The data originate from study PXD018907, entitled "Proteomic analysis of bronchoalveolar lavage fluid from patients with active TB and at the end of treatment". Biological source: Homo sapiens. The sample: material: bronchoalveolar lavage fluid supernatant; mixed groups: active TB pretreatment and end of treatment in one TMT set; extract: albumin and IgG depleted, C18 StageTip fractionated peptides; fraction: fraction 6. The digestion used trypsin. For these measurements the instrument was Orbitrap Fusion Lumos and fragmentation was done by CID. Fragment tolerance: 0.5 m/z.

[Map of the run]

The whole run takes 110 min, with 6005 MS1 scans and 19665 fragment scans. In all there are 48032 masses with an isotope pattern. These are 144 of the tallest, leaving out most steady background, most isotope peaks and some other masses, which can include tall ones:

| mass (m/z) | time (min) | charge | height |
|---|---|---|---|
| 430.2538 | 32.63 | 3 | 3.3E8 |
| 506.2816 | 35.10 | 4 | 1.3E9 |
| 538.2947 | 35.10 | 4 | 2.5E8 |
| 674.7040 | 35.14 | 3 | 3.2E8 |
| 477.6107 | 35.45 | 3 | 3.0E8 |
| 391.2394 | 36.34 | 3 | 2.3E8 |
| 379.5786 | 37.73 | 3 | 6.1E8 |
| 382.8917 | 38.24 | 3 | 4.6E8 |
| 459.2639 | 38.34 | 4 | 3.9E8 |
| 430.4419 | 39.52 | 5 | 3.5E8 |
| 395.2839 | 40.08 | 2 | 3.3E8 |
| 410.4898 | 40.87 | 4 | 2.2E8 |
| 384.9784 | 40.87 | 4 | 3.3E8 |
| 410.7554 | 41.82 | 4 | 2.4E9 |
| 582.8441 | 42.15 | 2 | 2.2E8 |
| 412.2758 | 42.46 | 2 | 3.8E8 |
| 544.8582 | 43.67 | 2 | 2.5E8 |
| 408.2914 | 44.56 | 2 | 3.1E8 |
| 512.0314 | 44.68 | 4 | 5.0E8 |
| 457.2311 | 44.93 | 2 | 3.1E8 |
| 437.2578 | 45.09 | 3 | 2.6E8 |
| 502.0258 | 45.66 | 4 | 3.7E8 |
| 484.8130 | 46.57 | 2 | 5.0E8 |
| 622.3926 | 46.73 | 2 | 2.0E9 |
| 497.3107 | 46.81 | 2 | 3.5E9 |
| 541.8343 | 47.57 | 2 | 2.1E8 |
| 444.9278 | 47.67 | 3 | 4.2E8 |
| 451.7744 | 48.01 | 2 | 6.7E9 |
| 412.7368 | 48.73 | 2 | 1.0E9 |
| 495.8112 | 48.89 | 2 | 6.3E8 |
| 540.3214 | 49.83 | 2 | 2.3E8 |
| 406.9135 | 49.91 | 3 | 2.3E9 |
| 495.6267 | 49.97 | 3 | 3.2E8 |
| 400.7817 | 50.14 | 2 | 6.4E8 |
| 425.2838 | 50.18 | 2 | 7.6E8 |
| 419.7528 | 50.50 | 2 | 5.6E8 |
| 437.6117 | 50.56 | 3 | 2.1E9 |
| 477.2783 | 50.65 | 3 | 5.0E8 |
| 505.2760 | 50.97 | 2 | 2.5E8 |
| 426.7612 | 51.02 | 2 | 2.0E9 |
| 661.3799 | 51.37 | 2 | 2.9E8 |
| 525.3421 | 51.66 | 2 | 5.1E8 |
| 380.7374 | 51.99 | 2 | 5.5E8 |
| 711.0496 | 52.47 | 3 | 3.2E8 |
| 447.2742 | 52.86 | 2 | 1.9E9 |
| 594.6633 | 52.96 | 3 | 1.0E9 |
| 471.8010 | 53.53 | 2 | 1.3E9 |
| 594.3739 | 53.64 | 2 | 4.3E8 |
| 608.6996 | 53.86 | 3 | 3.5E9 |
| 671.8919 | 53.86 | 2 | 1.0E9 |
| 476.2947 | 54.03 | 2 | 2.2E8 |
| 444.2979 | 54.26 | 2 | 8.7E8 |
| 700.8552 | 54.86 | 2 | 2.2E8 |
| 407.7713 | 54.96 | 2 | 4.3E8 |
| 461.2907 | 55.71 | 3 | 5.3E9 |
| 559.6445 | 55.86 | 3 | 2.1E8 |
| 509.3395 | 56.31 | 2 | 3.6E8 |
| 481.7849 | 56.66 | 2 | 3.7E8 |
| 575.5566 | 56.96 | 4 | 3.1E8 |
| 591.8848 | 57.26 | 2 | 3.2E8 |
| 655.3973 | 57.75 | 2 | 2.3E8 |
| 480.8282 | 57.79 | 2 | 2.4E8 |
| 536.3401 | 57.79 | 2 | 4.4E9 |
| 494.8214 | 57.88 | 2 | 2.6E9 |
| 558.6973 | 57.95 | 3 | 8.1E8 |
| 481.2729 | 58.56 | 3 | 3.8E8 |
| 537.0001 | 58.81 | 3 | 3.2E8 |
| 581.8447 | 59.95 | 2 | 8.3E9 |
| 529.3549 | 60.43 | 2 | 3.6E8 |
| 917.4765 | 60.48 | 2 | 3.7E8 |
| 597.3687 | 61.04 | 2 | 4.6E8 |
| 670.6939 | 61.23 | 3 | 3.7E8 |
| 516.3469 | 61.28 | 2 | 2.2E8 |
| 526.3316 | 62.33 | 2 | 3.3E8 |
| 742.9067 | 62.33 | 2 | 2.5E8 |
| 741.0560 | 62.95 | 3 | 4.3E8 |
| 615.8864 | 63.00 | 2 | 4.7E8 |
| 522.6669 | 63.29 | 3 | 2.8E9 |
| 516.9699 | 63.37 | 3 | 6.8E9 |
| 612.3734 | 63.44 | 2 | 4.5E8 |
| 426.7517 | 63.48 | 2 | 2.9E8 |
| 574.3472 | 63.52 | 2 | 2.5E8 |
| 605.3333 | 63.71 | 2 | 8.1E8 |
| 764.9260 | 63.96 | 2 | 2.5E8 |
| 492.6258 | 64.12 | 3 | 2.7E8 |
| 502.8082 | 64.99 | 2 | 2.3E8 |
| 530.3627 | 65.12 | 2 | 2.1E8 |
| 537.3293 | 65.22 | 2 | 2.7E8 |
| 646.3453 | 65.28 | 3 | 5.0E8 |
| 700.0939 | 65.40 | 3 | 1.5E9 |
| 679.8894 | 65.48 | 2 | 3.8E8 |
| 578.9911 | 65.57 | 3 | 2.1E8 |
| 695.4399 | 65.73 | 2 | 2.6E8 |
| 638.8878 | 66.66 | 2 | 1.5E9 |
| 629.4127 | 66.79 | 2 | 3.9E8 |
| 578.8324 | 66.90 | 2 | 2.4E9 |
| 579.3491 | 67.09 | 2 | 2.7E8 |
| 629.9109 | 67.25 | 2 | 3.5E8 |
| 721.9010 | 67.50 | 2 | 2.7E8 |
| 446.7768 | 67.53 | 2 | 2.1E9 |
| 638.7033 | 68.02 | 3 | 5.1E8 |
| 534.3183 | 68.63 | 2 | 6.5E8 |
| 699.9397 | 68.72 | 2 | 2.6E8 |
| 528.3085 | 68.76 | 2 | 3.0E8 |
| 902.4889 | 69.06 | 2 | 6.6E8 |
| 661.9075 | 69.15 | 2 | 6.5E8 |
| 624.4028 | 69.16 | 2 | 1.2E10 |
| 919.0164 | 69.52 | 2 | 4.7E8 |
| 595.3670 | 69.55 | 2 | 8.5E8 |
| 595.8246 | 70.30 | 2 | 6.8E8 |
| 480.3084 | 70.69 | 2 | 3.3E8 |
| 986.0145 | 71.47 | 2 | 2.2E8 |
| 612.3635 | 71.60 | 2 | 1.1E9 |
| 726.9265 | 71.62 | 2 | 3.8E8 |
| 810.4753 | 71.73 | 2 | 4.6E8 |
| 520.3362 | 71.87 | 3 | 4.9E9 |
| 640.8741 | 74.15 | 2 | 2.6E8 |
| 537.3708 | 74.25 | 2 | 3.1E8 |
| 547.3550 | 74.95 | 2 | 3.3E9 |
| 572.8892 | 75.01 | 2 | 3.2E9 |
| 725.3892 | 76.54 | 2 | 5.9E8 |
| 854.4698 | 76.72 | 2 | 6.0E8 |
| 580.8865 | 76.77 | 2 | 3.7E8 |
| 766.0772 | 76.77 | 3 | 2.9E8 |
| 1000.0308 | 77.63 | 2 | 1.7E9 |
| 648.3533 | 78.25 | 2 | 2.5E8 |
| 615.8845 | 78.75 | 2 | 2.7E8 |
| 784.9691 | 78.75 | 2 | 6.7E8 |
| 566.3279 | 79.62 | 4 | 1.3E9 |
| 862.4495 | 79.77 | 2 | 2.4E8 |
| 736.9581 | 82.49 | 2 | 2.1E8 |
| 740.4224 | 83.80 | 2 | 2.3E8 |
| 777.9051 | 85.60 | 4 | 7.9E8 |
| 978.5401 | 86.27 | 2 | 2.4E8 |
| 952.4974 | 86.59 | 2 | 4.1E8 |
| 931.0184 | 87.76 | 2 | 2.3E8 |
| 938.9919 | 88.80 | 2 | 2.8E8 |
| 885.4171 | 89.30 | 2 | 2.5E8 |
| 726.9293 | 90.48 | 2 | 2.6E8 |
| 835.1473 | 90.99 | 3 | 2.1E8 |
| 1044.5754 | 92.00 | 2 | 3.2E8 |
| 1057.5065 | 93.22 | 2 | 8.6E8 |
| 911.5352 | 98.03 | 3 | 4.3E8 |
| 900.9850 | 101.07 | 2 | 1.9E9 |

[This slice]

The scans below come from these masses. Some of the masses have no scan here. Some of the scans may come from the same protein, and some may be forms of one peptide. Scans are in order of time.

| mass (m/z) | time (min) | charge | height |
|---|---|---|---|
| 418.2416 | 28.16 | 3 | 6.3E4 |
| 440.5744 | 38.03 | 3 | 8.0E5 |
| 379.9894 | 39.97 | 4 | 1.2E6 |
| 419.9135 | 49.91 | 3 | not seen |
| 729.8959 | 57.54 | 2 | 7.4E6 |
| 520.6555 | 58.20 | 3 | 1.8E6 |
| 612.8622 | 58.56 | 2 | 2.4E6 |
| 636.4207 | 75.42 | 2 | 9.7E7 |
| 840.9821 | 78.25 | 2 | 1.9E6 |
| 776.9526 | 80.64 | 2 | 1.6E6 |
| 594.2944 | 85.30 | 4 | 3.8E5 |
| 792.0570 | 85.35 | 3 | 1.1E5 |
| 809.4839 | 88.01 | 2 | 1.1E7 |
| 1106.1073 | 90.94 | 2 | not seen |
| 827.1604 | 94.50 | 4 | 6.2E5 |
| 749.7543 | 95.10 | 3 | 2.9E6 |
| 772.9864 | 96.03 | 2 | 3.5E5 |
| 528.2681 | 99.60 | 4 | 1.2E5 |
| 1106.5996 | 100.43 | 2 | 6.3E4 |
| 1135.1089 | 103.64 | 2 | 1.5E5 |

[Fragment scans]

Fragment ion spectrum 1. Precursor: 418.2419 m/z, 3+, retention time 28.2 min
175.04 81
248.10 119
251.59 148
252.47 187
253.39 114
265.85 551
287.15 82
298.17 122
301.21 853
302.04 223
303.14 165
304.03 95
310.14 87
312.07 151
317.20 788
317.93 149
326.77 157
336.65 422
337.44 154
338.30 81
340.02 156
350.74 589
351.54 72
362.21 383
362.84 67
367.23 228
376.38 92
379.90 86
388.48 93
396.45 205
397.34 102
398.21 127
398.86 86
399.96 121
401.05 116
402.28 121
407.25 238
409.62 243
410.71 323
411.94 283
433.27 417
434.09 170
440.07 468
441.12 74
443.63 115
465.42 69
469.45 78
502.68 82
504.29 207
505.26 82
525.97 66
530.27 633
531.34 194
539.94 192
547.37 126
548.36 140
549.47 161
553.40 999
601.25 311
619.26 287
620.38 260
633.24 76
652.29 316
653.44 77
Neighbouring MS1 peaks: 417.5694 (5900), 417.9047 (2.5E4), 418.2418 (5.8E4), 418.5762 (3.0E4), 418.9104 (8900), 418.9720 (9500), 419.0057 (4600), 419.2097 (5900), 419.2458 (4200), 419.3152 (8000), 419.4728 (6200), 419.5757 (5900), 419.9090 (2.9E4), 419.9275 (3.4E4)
Likeliest peptide: (tmt)-YHAVLQHR - very high
Explained peaks: y1 = 175.04, b2(2+) = 265.85, b3(2+) = 301.21, y2 = 312.07, y5(2+) = 326.77, b4(2+) = 350.74, y6(2+) = 362.21, b5(2+) = 407.25, y3 = 440.07, y3 isotope = 441.12, b2 = 530.27, b2 isotope = 531.34, b7(2+) = 539.94, y4 = 553.40, b3 = 601.25, y5 = 652.29, y5 isotope = 653.44

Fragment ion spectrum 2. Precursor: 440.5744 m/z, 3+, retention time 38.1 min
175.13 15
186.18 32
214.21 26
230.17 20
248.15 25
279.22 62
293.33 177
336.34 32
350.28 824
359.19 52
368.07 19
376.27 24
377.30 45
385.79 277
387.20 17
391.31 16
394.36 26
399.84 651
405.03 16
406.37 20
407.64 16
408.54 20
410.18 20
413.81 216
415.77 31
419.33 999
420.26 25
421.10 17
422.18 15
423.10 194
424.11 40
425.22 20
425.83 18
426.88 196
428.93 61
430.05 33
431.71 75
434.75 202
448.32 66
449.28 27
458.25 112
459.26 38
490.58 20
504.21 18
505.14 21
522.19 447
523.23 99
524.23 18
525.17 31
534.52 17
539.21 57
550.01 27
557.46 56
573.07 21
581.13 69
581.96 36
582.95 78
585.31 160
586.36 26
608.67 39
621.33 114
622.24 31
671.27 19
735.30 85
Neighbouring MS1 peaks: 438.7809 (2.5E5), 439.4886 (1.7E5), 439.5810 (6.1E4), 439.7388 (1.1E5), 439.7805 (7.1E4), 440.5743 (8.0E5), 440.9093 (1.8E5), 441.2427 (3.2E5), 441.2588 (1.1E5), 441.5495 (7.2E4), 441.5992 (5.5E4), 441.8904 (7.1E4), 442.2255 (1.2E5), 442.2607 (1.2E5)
Likeliest peptide: (tmt)-FAHNVVTM(ox)R - very high
Explained peaks: b3(2+) = 293.33, b4(2+) = 350.28, b1 = 377.30, b5(2+) = 399.84, y3 = 423.10, y3 isotope = 424.11, precursor-H2O(3+) = 434.75, b2 = 448.32, y4 = 522.19, y4 isotope = 523.23, b3 = 585.31, b3 isotope = 586.36, y5 = 621.33, y5 isotope = 622.24, y6 = 735.30

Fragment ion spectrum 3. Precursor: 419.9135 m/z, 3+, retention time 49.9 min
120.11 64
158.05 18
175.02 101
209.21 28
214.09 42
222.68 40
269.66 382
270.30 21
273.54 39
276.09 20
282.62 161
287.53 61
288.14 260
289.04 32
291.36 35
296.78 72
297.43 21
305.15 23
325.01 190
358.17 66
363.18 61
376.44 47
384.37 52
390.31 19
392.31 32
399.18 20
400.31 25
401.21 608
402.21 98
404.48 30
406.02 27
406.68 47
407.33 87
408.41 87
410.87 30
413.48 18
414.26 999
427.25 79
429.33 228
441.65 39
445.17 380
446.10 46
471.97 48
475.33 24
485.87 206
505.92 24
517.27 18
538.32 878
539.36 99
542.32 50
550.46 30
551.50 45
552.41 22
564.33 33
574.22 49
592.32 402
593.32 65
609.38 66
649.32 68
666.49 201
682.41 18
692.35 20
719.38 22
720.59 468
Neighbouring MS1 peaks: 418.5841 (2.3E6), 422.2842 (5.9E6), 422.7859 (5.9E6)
Likeliest peptide: (tmt)-QSFQHLLR - very high
Explained peaks: F immonium = 120.11, y1 = 175.02, y4(2+) = 269.66, y2 = 288.14, b1 = 358.17, y3 = 401.21, y3 isotope = 402.21, y6(2+) = 407.33, precursor-H2O(3+) = 414.26, b2-H2O = 427.25, b5(2+) = 429.33, b2 = 445.17, b2 isotope = 446.10, b6(2+) = 485.87, y4 = 538.32, y4 isotope = 539.36, b7(2+) = 542.32, a3 = 564.33, b3-H2O = 574.22, b3 = 592.32, b3 isotope = 593.32, y5 = 666.49

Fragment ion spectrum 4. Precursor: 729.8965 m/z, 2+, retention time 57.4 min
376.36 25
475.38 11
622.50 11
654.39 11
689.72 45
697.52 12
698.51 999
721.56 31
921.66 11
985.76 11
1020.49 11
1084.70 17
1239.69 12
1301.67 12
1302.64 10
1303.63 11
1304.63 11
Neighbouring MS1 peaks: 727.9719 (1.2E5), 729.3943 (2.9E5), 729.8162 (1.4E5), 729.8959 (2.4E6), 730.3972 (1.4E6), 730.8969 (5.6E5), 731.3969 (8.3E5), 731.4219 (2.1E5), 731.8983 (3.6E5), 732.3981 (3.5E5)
Likeliest peptide: (tmt)-SMGNAM(ox)FVK(tmt) - very low; alternatively (tmt)-SM(ox)GNAMFVK(tmt) - very low
Explained peaks for the first candidate: y1 = 376.36, y2 = 475.38, y3 = 622.50

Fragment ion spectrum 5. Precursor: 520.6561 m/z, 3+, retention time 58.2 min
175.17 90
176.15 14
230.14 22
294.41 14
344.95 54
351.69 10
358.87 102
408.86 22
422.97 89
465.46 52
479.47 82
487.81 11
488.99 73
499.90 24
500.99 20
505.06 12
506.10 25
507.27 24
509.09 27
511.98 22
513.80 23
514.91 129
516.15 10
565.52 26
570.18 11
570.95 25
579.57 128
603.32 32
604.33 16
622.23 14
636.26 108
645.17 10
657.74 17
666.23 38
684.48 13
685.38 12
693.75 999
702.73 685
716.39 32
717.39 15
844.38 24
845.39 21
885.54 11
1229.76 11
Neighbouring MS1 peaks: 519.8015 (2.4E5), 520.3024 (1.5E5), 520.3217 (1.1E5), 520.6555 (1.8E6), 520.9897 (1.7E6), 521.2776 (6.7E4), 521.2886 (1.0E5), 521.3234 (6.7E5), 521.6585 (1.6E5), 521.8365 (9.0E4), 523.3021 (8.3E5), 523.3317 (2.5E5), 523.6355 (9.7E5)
Likeliest peptide: (tmt)-K(tmt)EQLSLLDR - very high
Explained peaks: y1 = 175.17, y6(2+) or b2(2+) = 358.87, y7(2+) or b3(2+) = 422.97, b4(2+) = 479.47, b5-H2O(2+) = 513.80, precursor-H2O(3+) = 514.91, b6(2+) = 579.57, y5 = 603.32, y5 isotope = 604.33, b7(2+) = 636.26, b8(2+) = 693.75

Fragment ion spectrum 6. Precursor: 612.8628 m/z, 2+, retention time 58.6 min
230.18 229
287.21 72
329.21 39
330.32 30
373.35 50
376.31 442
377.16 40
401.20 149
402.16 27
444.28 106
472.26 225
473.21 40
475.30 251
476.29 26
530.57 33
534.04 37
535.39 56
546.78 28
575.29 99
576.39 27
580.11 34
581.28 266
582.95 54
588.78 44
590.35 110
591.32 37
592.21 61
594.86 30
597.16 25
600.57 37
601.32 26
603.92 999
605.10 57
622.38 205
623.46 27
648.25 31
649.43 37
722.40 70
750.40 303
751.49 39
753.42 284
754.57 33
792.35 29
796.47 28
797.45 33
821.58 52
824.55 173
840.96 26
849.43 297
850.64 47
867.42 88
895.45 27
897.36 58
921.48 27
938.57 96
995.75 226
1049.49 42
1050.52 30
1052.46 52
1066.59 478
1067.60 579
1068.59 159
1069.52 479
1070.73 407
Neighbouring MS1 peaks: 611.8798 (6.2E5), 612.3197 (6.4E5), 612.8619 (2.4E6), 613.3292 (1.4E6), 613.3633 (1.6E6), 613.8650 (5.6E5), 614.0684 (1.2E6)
Likeliest peptide: (tmt)-GNAMFVK(tmt) - very high
Explained peaks: b1 = 287.21, a2 = 373.35, y1 = 376.31, y1 isotope = 377.16, b2 = 401.20, b2 isotope = 402.16, a3 = 444.28, b3 = 472.26, b3 isotope = 473.21, y2 = 475.30, y2 isotope = 476.29, a4 = 575.29, precursor-H2O(2+) = 603.92, y3 = 622.38, y3 isotope = 623.46, a5 = 722.40, b5 = 750.40, b5 isotope = 751.49, y4 = 753.42, y4 isotope = 754.57, y5 = 824.55, b6 = 849.43, y6-NH3 = 921.48, y6 = 938.57

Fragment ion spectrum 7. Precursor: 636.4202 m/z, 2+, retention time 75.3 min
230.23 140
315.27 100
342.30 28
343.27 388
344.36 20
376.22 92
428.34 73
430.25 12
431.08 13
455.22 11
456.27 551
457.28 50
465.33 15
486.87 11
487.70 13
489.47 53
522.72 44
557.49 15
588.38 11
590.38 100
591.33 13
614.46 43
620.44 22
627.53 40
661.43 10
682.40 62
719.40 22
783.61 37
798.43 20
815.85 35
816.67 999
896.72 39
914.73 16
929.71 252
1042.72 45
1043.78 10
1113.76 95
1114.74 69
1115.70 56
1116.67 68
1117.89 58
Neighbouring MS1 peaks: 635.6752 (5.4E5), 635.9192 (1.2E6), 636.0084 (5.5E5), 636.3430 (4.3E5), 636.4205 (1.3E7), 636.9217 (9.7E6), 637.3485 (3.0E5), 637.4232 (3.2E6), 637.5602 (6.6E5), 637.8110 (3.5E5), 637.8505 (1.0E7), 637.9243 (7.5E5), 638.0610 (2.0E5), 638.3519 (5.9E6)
Likeliest peptide: (tmt)-LLPETLK(tmt) - very high
Explained peaks: a1 = 315.27, b1 = 343.27, y1 = 376.22, a2 = 428.34, b2 = 456.27, b2 isotope = 457.28, y2 = 489.47, y3 = 590.38, y3 isotope = 591.33, precursor-H2O(2+) = 627.53, b4 = 682.40, y4 = 719.40, b5 = 783.61, y5 = 816.67, b6 = 896.72, y6 = 929.71

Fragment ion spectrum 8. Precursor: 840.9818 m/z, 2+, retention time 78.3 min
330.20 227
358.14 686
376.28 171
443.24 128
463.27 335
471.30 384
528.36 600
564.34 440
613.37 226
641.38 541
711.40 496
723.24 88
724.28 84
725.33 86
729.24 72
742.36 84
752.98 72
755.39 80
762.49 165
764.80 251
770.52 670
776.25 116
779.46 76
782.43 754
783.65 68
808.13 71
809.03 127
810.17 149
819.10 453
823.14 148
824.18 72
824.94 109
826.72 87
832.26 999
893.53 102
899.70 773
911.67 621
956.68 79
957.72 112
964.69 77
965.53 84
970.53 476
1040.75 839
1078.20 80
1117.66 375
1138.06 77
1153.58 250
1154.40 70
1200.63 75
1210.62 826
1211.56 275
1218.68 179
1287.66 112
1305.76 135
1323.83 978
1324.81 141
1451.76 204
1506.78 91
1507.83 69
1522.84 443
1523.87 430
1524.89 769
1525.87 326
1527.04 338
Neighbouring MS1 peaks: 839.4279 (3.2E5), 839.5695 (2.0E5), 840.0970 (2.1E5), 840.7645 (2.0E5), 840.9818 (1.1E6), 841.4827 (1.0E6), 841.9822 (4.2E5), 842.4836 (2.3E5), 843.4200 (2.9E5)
Likeliest peptide: (tmt)-QLGIEEAFTSK(tmt) - very high
Explained peaks: a1 = 330.20, b1 = 358.14, y1 = 376.28, a2 = 443.24, y2 = 463.27, b2 = 471.30, b3 = 528.36, y3 = 564.34, a4 = 613.37, b4 = 641.38, y4 = 711.40, b5 = 770.52, y5 = 782.43, precursor-H2O(2+) = 832.26, y6-H2O = 893.53, y6 = 911.67, b7 = 970.53, b8 = 1117.66, y8 = 1153.58, y8 isotope = 1154.40, b9-H2O = 1200.63, y9 = 1210.62, y9 isotope = 1211.56, b9 = 1218.68, b10-H2O = 1287.66, b10 or y10-H2O = 1305.76, y10 = 1323.83, y10 isotope = 1324.81

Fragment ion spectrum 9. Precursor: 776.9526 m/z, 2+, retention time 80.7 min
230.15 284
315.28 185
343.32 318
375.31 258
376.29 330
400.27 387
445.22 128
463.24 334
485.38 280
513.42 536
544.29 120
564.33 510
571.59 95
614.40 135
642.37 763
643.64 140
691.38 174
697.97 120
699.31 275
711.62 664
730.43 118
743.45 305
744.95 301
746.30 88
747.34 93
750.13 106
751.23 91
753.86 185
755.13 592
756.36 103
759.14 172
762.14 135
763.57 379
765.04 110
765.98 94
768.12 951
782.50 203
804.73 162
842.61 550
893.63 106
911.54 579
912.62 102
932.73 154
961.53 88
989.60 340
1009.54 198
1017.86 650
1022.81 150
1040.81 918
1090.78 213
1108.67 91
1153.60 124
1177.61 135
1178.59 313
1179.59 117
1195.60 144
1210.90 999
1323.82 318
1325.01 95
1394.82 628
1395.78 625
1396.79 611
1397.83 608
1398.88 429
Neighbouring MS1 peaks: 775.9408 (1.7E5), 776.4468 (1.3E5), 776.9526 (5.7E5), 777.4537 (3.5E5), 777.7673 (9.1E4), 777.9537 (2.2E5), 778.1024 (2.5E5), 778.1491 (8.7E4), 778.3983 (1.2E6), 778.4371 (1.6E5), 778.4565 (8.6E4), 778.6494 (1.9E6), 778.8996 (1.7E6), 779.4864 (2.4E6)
Relative to scan 8, the neutral mass is about 128.06 Da lighter. The peaks in common include that scan's y1, y2, y3, y4, y5, y6, y8 and y9. Moved by the same mass: that scan's b2 to 343.32 (b1 here), b3 to 400.27 (b2 here), b4 to 513.42 (b3 here), b5 to 642.37 (b4 here), b7 to 842.61 (b6 here).
Likeliest peptide: (tmt)-LGIEEAFTSK(tmt) - very high
Explained peaks: a1 = 315.28, b1 = 343.32, y1 = 376.29, b2 = 400.27, y2 = 463.24, a3 = 485.38, b3 = 513.42, y3 = 564.33, a4 = 614.40, b4 = 642.37, y4 = 711.62, precursor-H2O(2+) = 768.12, y5 = 782.50, b6 = 842.61, y6-H2O = 893.63, y6 = 911.54, y6 isotope = 912.62, b7 = 989.60, y7 = 1040.81, b8 = 1090.78, y8 = 1153.60, b9 = 1177.61, y9 = 1210.90

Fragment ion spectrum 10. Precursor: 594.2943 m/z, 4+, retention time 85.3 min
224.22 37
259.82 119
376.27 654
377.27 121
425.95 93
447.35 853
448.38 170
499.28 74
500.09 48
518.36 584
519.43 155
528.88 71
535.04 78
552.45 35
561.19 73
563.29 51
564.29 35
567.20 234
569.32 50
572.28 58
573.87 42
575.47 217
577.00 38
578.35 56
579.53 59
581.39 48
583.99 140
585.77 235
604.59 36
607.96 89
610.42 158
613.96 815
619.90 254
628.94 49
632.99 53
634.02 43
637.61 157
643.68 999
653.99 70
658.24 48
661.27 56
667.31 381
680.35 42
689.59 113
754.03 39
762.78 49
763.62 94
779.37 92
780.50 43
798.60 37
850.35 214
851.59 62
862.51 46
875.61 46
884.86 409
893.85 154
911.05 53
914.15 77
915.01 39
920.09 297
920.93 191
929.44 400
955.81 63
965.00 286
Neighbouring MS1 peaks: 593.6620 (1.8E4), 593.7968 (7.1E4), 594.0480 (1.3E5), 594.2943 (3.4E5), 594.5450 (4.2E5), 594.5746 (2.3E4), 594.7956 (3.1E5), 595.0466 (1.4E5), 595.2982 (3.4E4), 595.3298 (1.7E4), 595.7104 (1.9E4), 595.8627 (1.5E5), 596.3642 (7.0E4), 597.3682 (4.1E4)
Likeliest peptide: (tmt)-LYGSEAFATDFQDSAAAK(tmt), carrying an aluminium ion in place of three protons (+23.958 Da) at an undetermined site - high
Explained peaks: y3(2+) = 259.82, y1 = 376.27, y1 isotope = 377.27, b6(2+) = 425.95, y2 = 447.35, y2 isotope = 448.38, y3 = 518.36, y3 isotope = 519.43, b3 = 563.29, b9(2+) = 585.77, y10(2+) = 653.99, y11(2+) = 689.59, y12(2+) = 762.78, b5 = 779.37, b5 isotope = 780.50, y13(2+) = 798.60, b6 = 850.35, b14(2+) = 893.85, b15-H2O(2+) = 920.09

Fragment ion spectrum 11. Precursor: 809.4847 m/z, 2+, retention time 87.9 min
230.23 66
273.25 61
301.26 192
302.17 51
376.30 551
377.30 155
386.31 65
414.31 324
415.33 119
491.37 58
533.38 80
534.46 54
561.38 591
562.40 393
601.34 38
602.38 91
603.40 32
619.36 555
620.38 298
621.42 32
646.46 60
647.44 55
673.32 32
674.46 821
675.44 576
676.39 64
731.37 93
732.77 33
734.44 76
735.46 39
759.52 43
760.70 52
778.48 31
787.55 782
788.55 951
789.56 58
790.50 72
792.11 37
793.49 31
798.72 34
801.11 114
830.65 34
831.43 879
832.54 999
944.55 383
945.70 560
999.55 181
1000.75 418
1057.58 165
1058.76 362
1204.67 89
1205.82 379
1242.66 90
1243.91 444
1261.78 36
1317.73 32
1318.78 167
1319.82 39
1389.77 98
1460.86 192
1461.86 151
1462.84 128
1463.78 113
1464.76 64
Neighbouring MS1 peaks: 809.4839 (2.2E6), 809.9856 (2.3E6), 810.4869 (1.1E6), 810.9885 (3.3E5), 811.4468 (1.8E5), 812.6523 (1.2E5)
Likeliest peptide: (tmt)-ALFILPDQDK(tmt) - very high
Explained peaks: a1 = 273.25, b1 = 301.26, y1 = 376.30, y1 isotope = 377.30, a2 = 386.31, b2 = 414.31, b2 isotope = 415.33, y2 = 491.37, a3 = 533.38, b3 = 561.38, y3-H2O = 601.34, y3-NH3 = 602.38, y3-NH3 isotope = 603.40, y3 = 619.36, y3 isotope = 620.38, a4 = 646.46, b4 = 674.46, y4 = 734.44, y4 isotope = 735.46, a5 = 759.52, b5 = 787.55, y5 = 831.43, y6 = 944.55, b7 = 999.55, y7 = 1057.58, y8 = 1204.67, b9 = 1242.66, y9 = 1317.73

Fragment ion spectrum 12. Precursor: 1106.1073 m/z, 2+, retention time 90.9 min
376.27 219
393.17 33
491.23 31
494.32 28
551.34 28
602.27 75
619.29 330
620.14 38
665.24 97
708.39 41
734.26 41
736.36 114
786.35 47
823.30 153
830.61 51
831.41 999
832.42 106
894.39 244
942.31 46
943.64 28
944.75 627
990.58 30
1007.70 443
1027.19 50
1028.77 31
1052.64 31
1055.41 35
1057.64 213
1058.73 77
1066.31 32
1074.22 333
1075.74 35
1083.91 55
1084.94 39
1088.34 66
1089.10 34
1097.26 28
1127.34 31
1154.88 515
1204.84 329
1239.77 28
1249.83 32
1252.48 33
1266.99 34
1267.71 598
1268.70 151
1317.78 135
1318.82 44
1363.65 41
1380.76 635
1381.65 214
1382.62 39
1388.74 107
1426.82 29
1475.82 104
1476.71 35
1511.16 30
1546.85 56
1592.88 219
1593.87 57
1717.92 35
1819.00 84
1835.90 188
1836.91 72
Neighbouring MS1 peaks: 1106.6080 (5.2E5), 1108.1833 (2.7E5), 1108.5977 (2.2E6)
Compared with scan 11, the neutral mass is about 593.25 Da heavier. Recurring here: scan 11's y2, y3, y4, y5, y6, y7, y8 and y9. Shifted by that mass: that scan's b1 to 894.39 (b7 here), b2 to 1007.70 (b8 here), b4 to 1267.71 (b10 here), b5 to 1380.76 (b11 here), b7 to 1592.88 (b13 here).
Likeliest peptide: (tmt)-YTGNASALFILPDQDK(tmt) - very high
Explained peaks: y1 = 376.27, b1 = 393.17, y2 = 491.23, b2 = 494.32, b3 = 551.34, y3-NH3 = 602.27, y3 = 619.29, y3 isotope = 620.14, b4 = 665.24, a5 = 708.39, y4 = 734.26, b5 = 736.36, b6 = 823.30, y5 = 831.41, y5 isotope = 832.42, b7 = 894.39, y6 = 944.75, b8-NH3 = 990.58, b8 = 1007.70, y7 = 1057.64, y7 isotope = 1058.73, precursor-H2O(2+) = 1097.26, y8 = 1204.84, a10 = 1239.77, b10 = 1267.71, b10 isotope = 1268.70, y9 = 1317.78, y9 isotope = 1318.82, b11-NH3 = 1363.65, b11 = 1380.76, b11 isotope = 1381.65, y10 = 1388.74, y11 = 1475.82, y11 isotope = 1476.71, y12 = 1546.85, b13 = 1592.88, b13 isotope = 1593.87, y14 = 1717.92, y15 = 1819.00, b15 = 1835.90, b15 isotope = 1836.91

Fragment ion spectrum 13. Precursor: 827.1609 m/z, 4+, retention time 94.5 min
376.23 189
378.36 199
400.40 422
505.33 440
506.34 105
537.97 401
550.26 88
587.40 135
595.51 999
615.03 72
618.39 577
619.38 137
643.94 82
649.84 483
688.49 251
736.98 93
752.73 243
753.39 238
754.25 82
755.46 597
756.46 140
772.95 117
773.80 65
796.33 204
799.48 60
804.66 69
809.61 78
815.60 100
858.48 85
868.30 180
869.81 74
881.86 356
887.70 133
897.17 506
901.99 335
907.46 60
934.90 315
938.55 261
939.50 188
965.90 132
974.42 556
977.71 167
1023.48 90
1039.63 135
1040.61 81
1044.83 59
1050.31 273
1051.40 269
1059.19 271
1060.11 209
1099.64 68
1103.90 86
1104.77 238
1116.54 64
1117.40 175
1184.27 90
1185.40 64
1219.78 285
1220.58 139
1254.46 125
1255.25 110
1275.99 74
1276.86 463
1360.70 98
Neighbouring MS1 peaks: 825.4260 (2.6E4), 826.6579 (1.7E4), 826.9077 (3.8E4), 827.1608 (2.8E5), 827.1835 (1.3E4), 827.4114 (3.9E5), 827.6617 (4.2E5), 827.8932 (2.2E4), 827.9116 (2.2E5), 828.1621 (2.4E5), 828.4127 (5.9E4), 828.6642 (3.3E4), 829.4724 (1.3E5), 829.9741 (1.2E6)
Likeliest peptide: (tmt)-K(tmt)PDC(cam)DDWESGLNAMEC(cam)ALHLEK(tmt) - very high
Explained peaks: y1 = 376.23, y4(2+) = 378.36, b3(2+) = 400.40, y2 = 505.33, y2 isotope = 506.34, b5(2+) = 537.97, y7(2+) = 550.26, b1 = 587.40, b6(2+) = 595.51, y8(2+) = 615.03, y3 = 618.39, y3 isotope = 619.38, b7(2+) = 688.49, y4 = 755.46, y4 isotope = 756.46, y11(2+) = 772.95, b9(2+) = 796.33, b3 = 799.48, y5 = 868.30, b11(2+) = 881.86, b19(3+) = 897.17, y21(3+) = 907.46, b20(3+) = 934.90, b12(2+) = 938.55, y15(2+) = 965.90, b13(2+) = 974.42, b21(3+) = 977.71, b14(2+) = 1039.63, y16(2+) = 1059.19, y7 = 1099.64, b15(2+) = 1103.90, y17(2+) = 1116.54, b16(2+) = 1184.27, b17(2+) = 1219.78, y19(2+) = 1254.46, b18(2+) = 1275.99

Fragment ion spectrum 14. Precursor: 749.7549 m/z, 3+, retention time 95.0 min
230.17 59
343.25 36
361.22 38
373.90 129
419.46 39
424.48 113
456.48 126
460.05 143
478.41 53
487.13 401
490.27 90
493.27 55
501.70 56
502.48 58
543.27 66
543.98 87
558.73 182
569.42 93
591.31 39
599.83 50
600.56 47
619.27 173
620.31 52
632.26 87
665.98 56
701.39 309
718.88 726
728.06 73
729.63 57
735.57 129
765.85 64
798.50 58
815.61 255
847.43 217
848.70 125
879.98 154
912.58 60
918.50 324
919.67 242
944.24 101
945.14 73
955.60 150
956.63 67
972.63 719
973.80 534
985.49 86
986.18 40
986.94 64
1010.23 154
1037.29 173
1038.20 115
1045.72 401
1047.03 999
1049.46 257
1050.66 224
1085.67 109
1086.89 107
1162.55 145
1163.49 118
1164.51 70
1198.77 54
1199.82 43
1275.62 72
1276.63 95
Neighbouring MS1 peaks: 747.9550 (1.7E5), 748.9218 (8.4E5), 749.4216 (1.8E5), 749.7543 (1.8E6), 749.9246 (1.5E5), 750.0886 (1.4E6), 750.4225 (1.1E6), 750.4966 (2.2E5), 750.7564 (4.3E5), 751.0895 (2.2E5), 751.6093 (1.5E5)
Likeliest peptide: (tmt)-MEEVEAMLLPETLK(tmt)R - very high
Explained peaks: b1 = 361.22, y4(2+) = 373.90, y6(2+) = 487.13, b2 = 490.27, y7(2+) = 543.27, a3 = 591.31, y8(2+) = 599.83, b3 = 619.27, b3 isotope = 620.31, y10(2+) = 701.39, b5 = 847.43, y13(2+) = 879.98, b6 = 918.50, b6 isotope = 919.67, y14(2+) = 944.24, y6-NH3 = 955.60, y6-NH3 isotope = 956.63, y6 = 972.63, y6 isotope = 973.80, b14(2+) = 1037.29, b7 = 1049.46, y7 = 1085.67, b8 = 1162.55, b8 isotope = 1163.49, y8 = 1198.77, y8 isotope = 1199.82, b9 = 1275.62

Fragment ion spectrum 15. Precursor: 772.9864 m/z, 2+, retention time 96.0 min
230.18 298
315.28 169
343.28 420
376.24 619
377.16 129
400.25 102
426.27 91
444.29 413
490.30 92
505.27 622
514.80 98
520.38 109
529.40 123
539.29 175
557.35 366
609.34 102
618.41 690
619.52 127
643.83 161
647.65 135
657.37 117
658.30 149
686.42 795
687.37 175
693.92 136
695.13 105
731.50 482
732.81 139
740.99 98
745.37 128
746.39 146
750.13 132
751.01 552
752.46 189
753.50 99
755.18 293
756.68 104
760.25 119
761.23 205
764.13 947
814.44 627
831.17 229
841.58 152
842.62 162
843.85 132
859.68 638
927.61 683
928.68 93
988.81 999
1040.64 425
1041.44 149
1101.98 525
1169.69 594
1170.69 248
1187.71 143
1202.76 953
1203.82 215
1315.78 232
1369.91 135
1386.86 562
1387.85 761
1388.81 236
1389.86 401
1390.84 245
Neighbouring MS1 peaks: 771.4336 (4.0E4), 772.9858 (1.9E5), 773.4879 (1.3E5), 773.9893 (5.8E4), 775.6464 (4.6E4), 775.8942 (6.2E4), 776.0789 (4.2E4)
Likeliest peptide: (tmt)-LTIEQLLEK(tmt) - very high
Explained peaks: a1 = 315.28, b1 = 343.28, y1 = 376.24, y1 isotope = 377.16, b2-H2O = 426.27, b2 = 444.29, y2 = 505.27, a3 = 529.40, b3-H2O = 539.29, b3 = 557.35, y3 = 618.41, y3 isotope = 619.52, b4 = 686.42, b4 isotope = 687.37, y4 = 731.50, precursor-H2O(2+) = 764.13, b5 = 814.44, y5-H2O = 841.58, y5 = 859.68, b6 = 927.61, b6 isotope = 928.68, b7 = 1040.64, b8 = 1169.69, b8 isotope = 1170.69, y8 = 1202.76, y8 isotope = 1203.82

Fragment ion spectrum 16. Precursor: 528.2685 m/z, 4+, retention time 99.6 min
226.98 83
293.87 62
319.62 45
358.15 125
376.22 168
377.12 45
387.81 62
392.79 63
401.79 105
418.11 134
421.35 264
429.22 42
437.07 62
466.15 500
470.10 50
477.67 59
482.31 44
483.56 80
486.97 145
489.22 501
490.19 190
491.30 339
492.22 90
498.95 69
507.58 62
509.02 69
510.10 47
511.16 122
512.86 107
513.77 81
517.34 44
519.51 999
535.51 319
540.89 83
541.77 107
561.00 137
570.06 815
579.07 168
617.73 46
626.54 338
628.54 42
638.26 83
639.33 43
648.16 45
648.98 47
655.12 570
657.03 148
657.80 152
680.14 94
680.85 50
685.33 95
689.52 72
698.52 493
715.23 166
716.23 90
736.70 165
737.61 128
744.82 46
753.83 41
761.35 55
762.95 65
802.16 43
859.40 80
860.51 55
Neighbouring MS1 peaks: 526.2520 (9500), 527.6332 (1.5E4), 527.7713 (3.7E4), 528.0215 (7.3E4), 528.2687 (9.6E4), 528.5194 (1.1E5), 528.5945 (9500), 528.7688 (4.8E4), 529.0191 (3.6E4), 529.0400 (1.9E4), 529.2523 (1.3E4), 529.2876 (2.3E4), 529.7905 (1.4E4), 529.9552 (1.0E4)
Likeliest peptide: unknown

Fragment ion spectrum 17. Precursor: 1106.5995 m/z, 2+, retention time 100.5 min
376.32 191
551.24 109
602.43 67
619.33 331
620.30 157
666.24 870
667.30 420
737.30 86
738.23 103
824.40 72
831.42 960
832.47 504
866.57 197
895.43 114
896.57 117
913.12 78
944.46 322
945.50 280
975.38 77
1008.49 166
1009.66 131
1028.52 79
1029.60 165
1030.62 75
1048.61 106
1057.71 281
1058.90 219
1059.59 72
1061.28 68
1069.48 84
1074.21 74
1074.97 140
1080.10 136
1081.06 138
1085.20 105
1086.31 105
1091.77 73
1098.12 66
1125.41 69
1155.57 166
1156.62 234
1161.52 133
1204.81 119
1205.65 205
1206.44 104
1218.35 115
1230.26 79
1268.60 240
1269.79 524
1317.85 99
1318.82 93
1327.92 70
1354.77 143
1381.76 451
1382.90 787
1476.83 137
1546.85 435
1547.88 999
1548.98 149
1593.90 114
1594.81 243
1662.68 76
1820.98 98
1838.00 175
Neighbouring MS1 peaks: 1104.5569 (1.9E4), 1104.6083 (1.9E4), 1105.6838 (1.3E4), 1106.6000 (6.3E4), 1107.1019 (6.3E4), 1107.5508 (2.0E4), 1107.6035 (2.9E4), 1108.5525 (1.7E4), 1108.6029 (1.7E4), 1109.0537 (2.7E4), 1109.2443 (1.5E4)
Compared with scan 12, the neutral mass is about 0.98 Da heavier. The peaks in common include scan 12's y1, y3, y5, y6, y7, y8, y9 and y12.
Likeliest peptide: (tmt)-YTGN(deam)ASALFILPDQDK(tmt) - very high
Explained peaks: y1 = 376.32, b3 = 551.24, y3-NH3 = 602.43, y3 = 619.33, y3 isotope = 620.30, b4 = 666.24, b4 isotope = 667.30, b5 = 737.30, b6 = 824.40, y5 = 831.42, y5 isotope = 832.47, b7 = 895.43, y6 = 944.46, b8 = 1008.49, b8 isotope = 1009.66, y7 = 1057.71, y7 isotope = 1058.90, b9 = 1155.57, y8 = 1204.81, b10 = 1268.60, y9 = 1317.85, y9 isotope = 1318.82, b11 = 1381.76, y12 = 1546.85, b13 = 1593.90

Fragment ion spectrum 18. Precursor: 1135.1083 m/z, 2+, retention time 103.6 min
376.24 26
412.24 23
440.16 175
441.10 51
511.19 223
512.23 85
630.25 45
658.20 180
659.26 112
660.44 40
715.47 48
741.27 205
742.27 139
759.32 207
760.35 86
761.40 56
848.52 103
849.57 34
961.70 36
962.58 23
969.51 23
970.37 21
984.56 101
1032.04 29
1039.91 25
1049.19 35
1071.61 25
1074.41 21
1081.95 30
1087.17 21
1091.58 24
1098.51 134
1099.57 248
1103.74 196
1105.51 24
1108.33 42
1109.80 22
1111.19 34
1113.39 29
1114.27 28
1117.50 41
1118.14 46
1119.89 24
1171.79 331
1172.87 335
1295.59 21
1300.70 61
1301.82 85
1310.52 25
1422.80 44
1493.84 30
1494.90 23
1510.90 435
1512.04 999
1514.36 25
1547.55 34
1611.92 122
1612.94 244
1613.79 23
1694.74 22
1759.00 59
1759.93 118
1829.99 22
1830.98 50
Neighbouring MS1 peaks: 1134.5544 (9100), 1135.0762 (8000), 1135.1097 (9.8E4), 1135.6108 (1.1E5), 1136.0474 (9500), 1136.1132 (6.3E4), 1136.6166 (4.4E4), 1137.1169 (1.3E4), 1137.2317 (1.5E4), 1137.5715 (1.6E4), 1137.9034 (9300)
Likeliest peptide: (ac)-MEHAFTPLEPLLSTGNLK(tmt) - very high
Explained peaks: y1 = 376.24, a3 = 412.24, b3 = 440.16, b3 isotope = 441.10, b4 = 511.19, b4 isotope = 512.23, a5 = 630.25, b5 = 658.20, y4 = 660.44, b6-H2O = 741.27, b6 = 759.32, b6 isotope = 760.35, y6 = 848.52, y6 isotope = 849.57, y7 = 961.70, y7 isotope = 962.58, b8 = 969.51, b9 = 1098.51, y9 = 1171.79, y10 = 1300.70, y12-NH3 = 1493.84, y12-NH3 isotope = 1494.90, y12 = 1510.90, y13 = 1611.92, y14 = 1759.00, y15 = 1829.99

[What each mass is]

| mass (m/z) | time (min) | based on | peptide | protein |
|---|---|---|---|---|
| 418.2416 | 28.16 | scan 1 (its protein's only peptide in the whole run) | (tmt)-YHAVLQHR | SLC4A1AP (rests on one peptide) |
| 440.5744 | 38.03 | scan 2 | (tmt)-FAHNVVTM(ox)R | ITIH3 |
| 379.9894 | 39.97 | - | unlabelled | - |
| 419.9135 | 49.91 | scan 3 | (tmt)-QSFQHLLR | SERPINA3 |
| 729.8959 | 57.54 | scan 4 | (tmt)-SMGNAM(ox)FVK(tmt) (only a guess) | SERPINA3, if the peptide is right |
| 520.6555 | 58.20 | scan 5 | (tmt)-K(tmt)EQLSLLDR | SERPINA3 |
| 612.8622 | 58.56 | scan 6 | (tmt)-GNAMFVK(tmt) | SERPINA3 |
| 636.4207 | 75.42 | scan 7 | (tmt)-LLPETLK(tmt) | SERPINA3 (or a close relative) |
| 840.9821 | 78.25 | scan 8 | (tmt)-QLGIEEAFTSK(tmt) | SERPINA3 |
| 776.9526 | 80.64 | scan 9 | (tmt)-LGIEEAFTSK(tmt) | SERPINA3 |
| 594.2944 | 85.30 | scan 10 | (tmt)-LYGSEAFATDFQDSAAAK(tmt) plus an aluminium ion in place of three protons (+23.958 Da), site not determined | SERPINA3 |
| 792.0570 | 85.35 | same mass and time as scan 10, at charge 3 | (tmt)-LYGSEAFATDFQDSAAAK(tmt) and an aluminium ion in place of three protons (+23.958 Da), position not fixed by the fragments | SERPINA3 |
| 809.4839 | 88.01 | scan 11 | (tmt)-ALFILPDQDK(tmt) | SERPINA3 |
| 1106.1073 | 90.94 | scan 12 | (tmt)-YTGNASALFILPDQDK(tmt) | SERPINA3 |
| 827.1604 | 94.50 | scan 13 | (tmt)-K(tmt)PDC(cam)DDWESGLNAMEC(cam)ALHLEK(tmt) | FTH1 |
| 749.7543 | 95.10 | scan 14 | (tmt)-MEEVEAMLLPETLK(tmt)R | SERPINA3 |
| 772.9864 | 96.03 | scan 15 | (tmt)-LTIEQLLEK(tmt) | ITIH3 |
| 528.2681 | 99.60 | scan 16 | unlabelled | - |
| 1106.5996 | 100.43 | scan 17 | (tmt)-YTGN(deam)ASALFILPDQDK(tmt) | SERPINA3 |
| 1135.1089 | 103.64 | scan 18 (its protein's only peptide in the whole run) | (ac)-MEHAFTPLEPLLSTGNLK(tmt) | TPK1 (rests on one peptide) |

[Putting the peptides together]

- Scans 2 and 15: 2 peptides of Inter-alpha-trypsin inhibitor heavy chain H3 (ITIH3, Q06033). These scans cover residues 58-66 and 561-569 of its 890 residues.
- Scans 3, 5, 6, 7, 8, 9, 10, 11, 12, 14 and 17: 10 peptides of Alpha-1-antichymotrypsin (SERPINA3, P01011). These scans cover residues 117-124, 138-152, 160-177, 268-298 and 330-340 of its 423 residues. 1 of the peptides could also come from a close relative. Scan 4 may belong here too.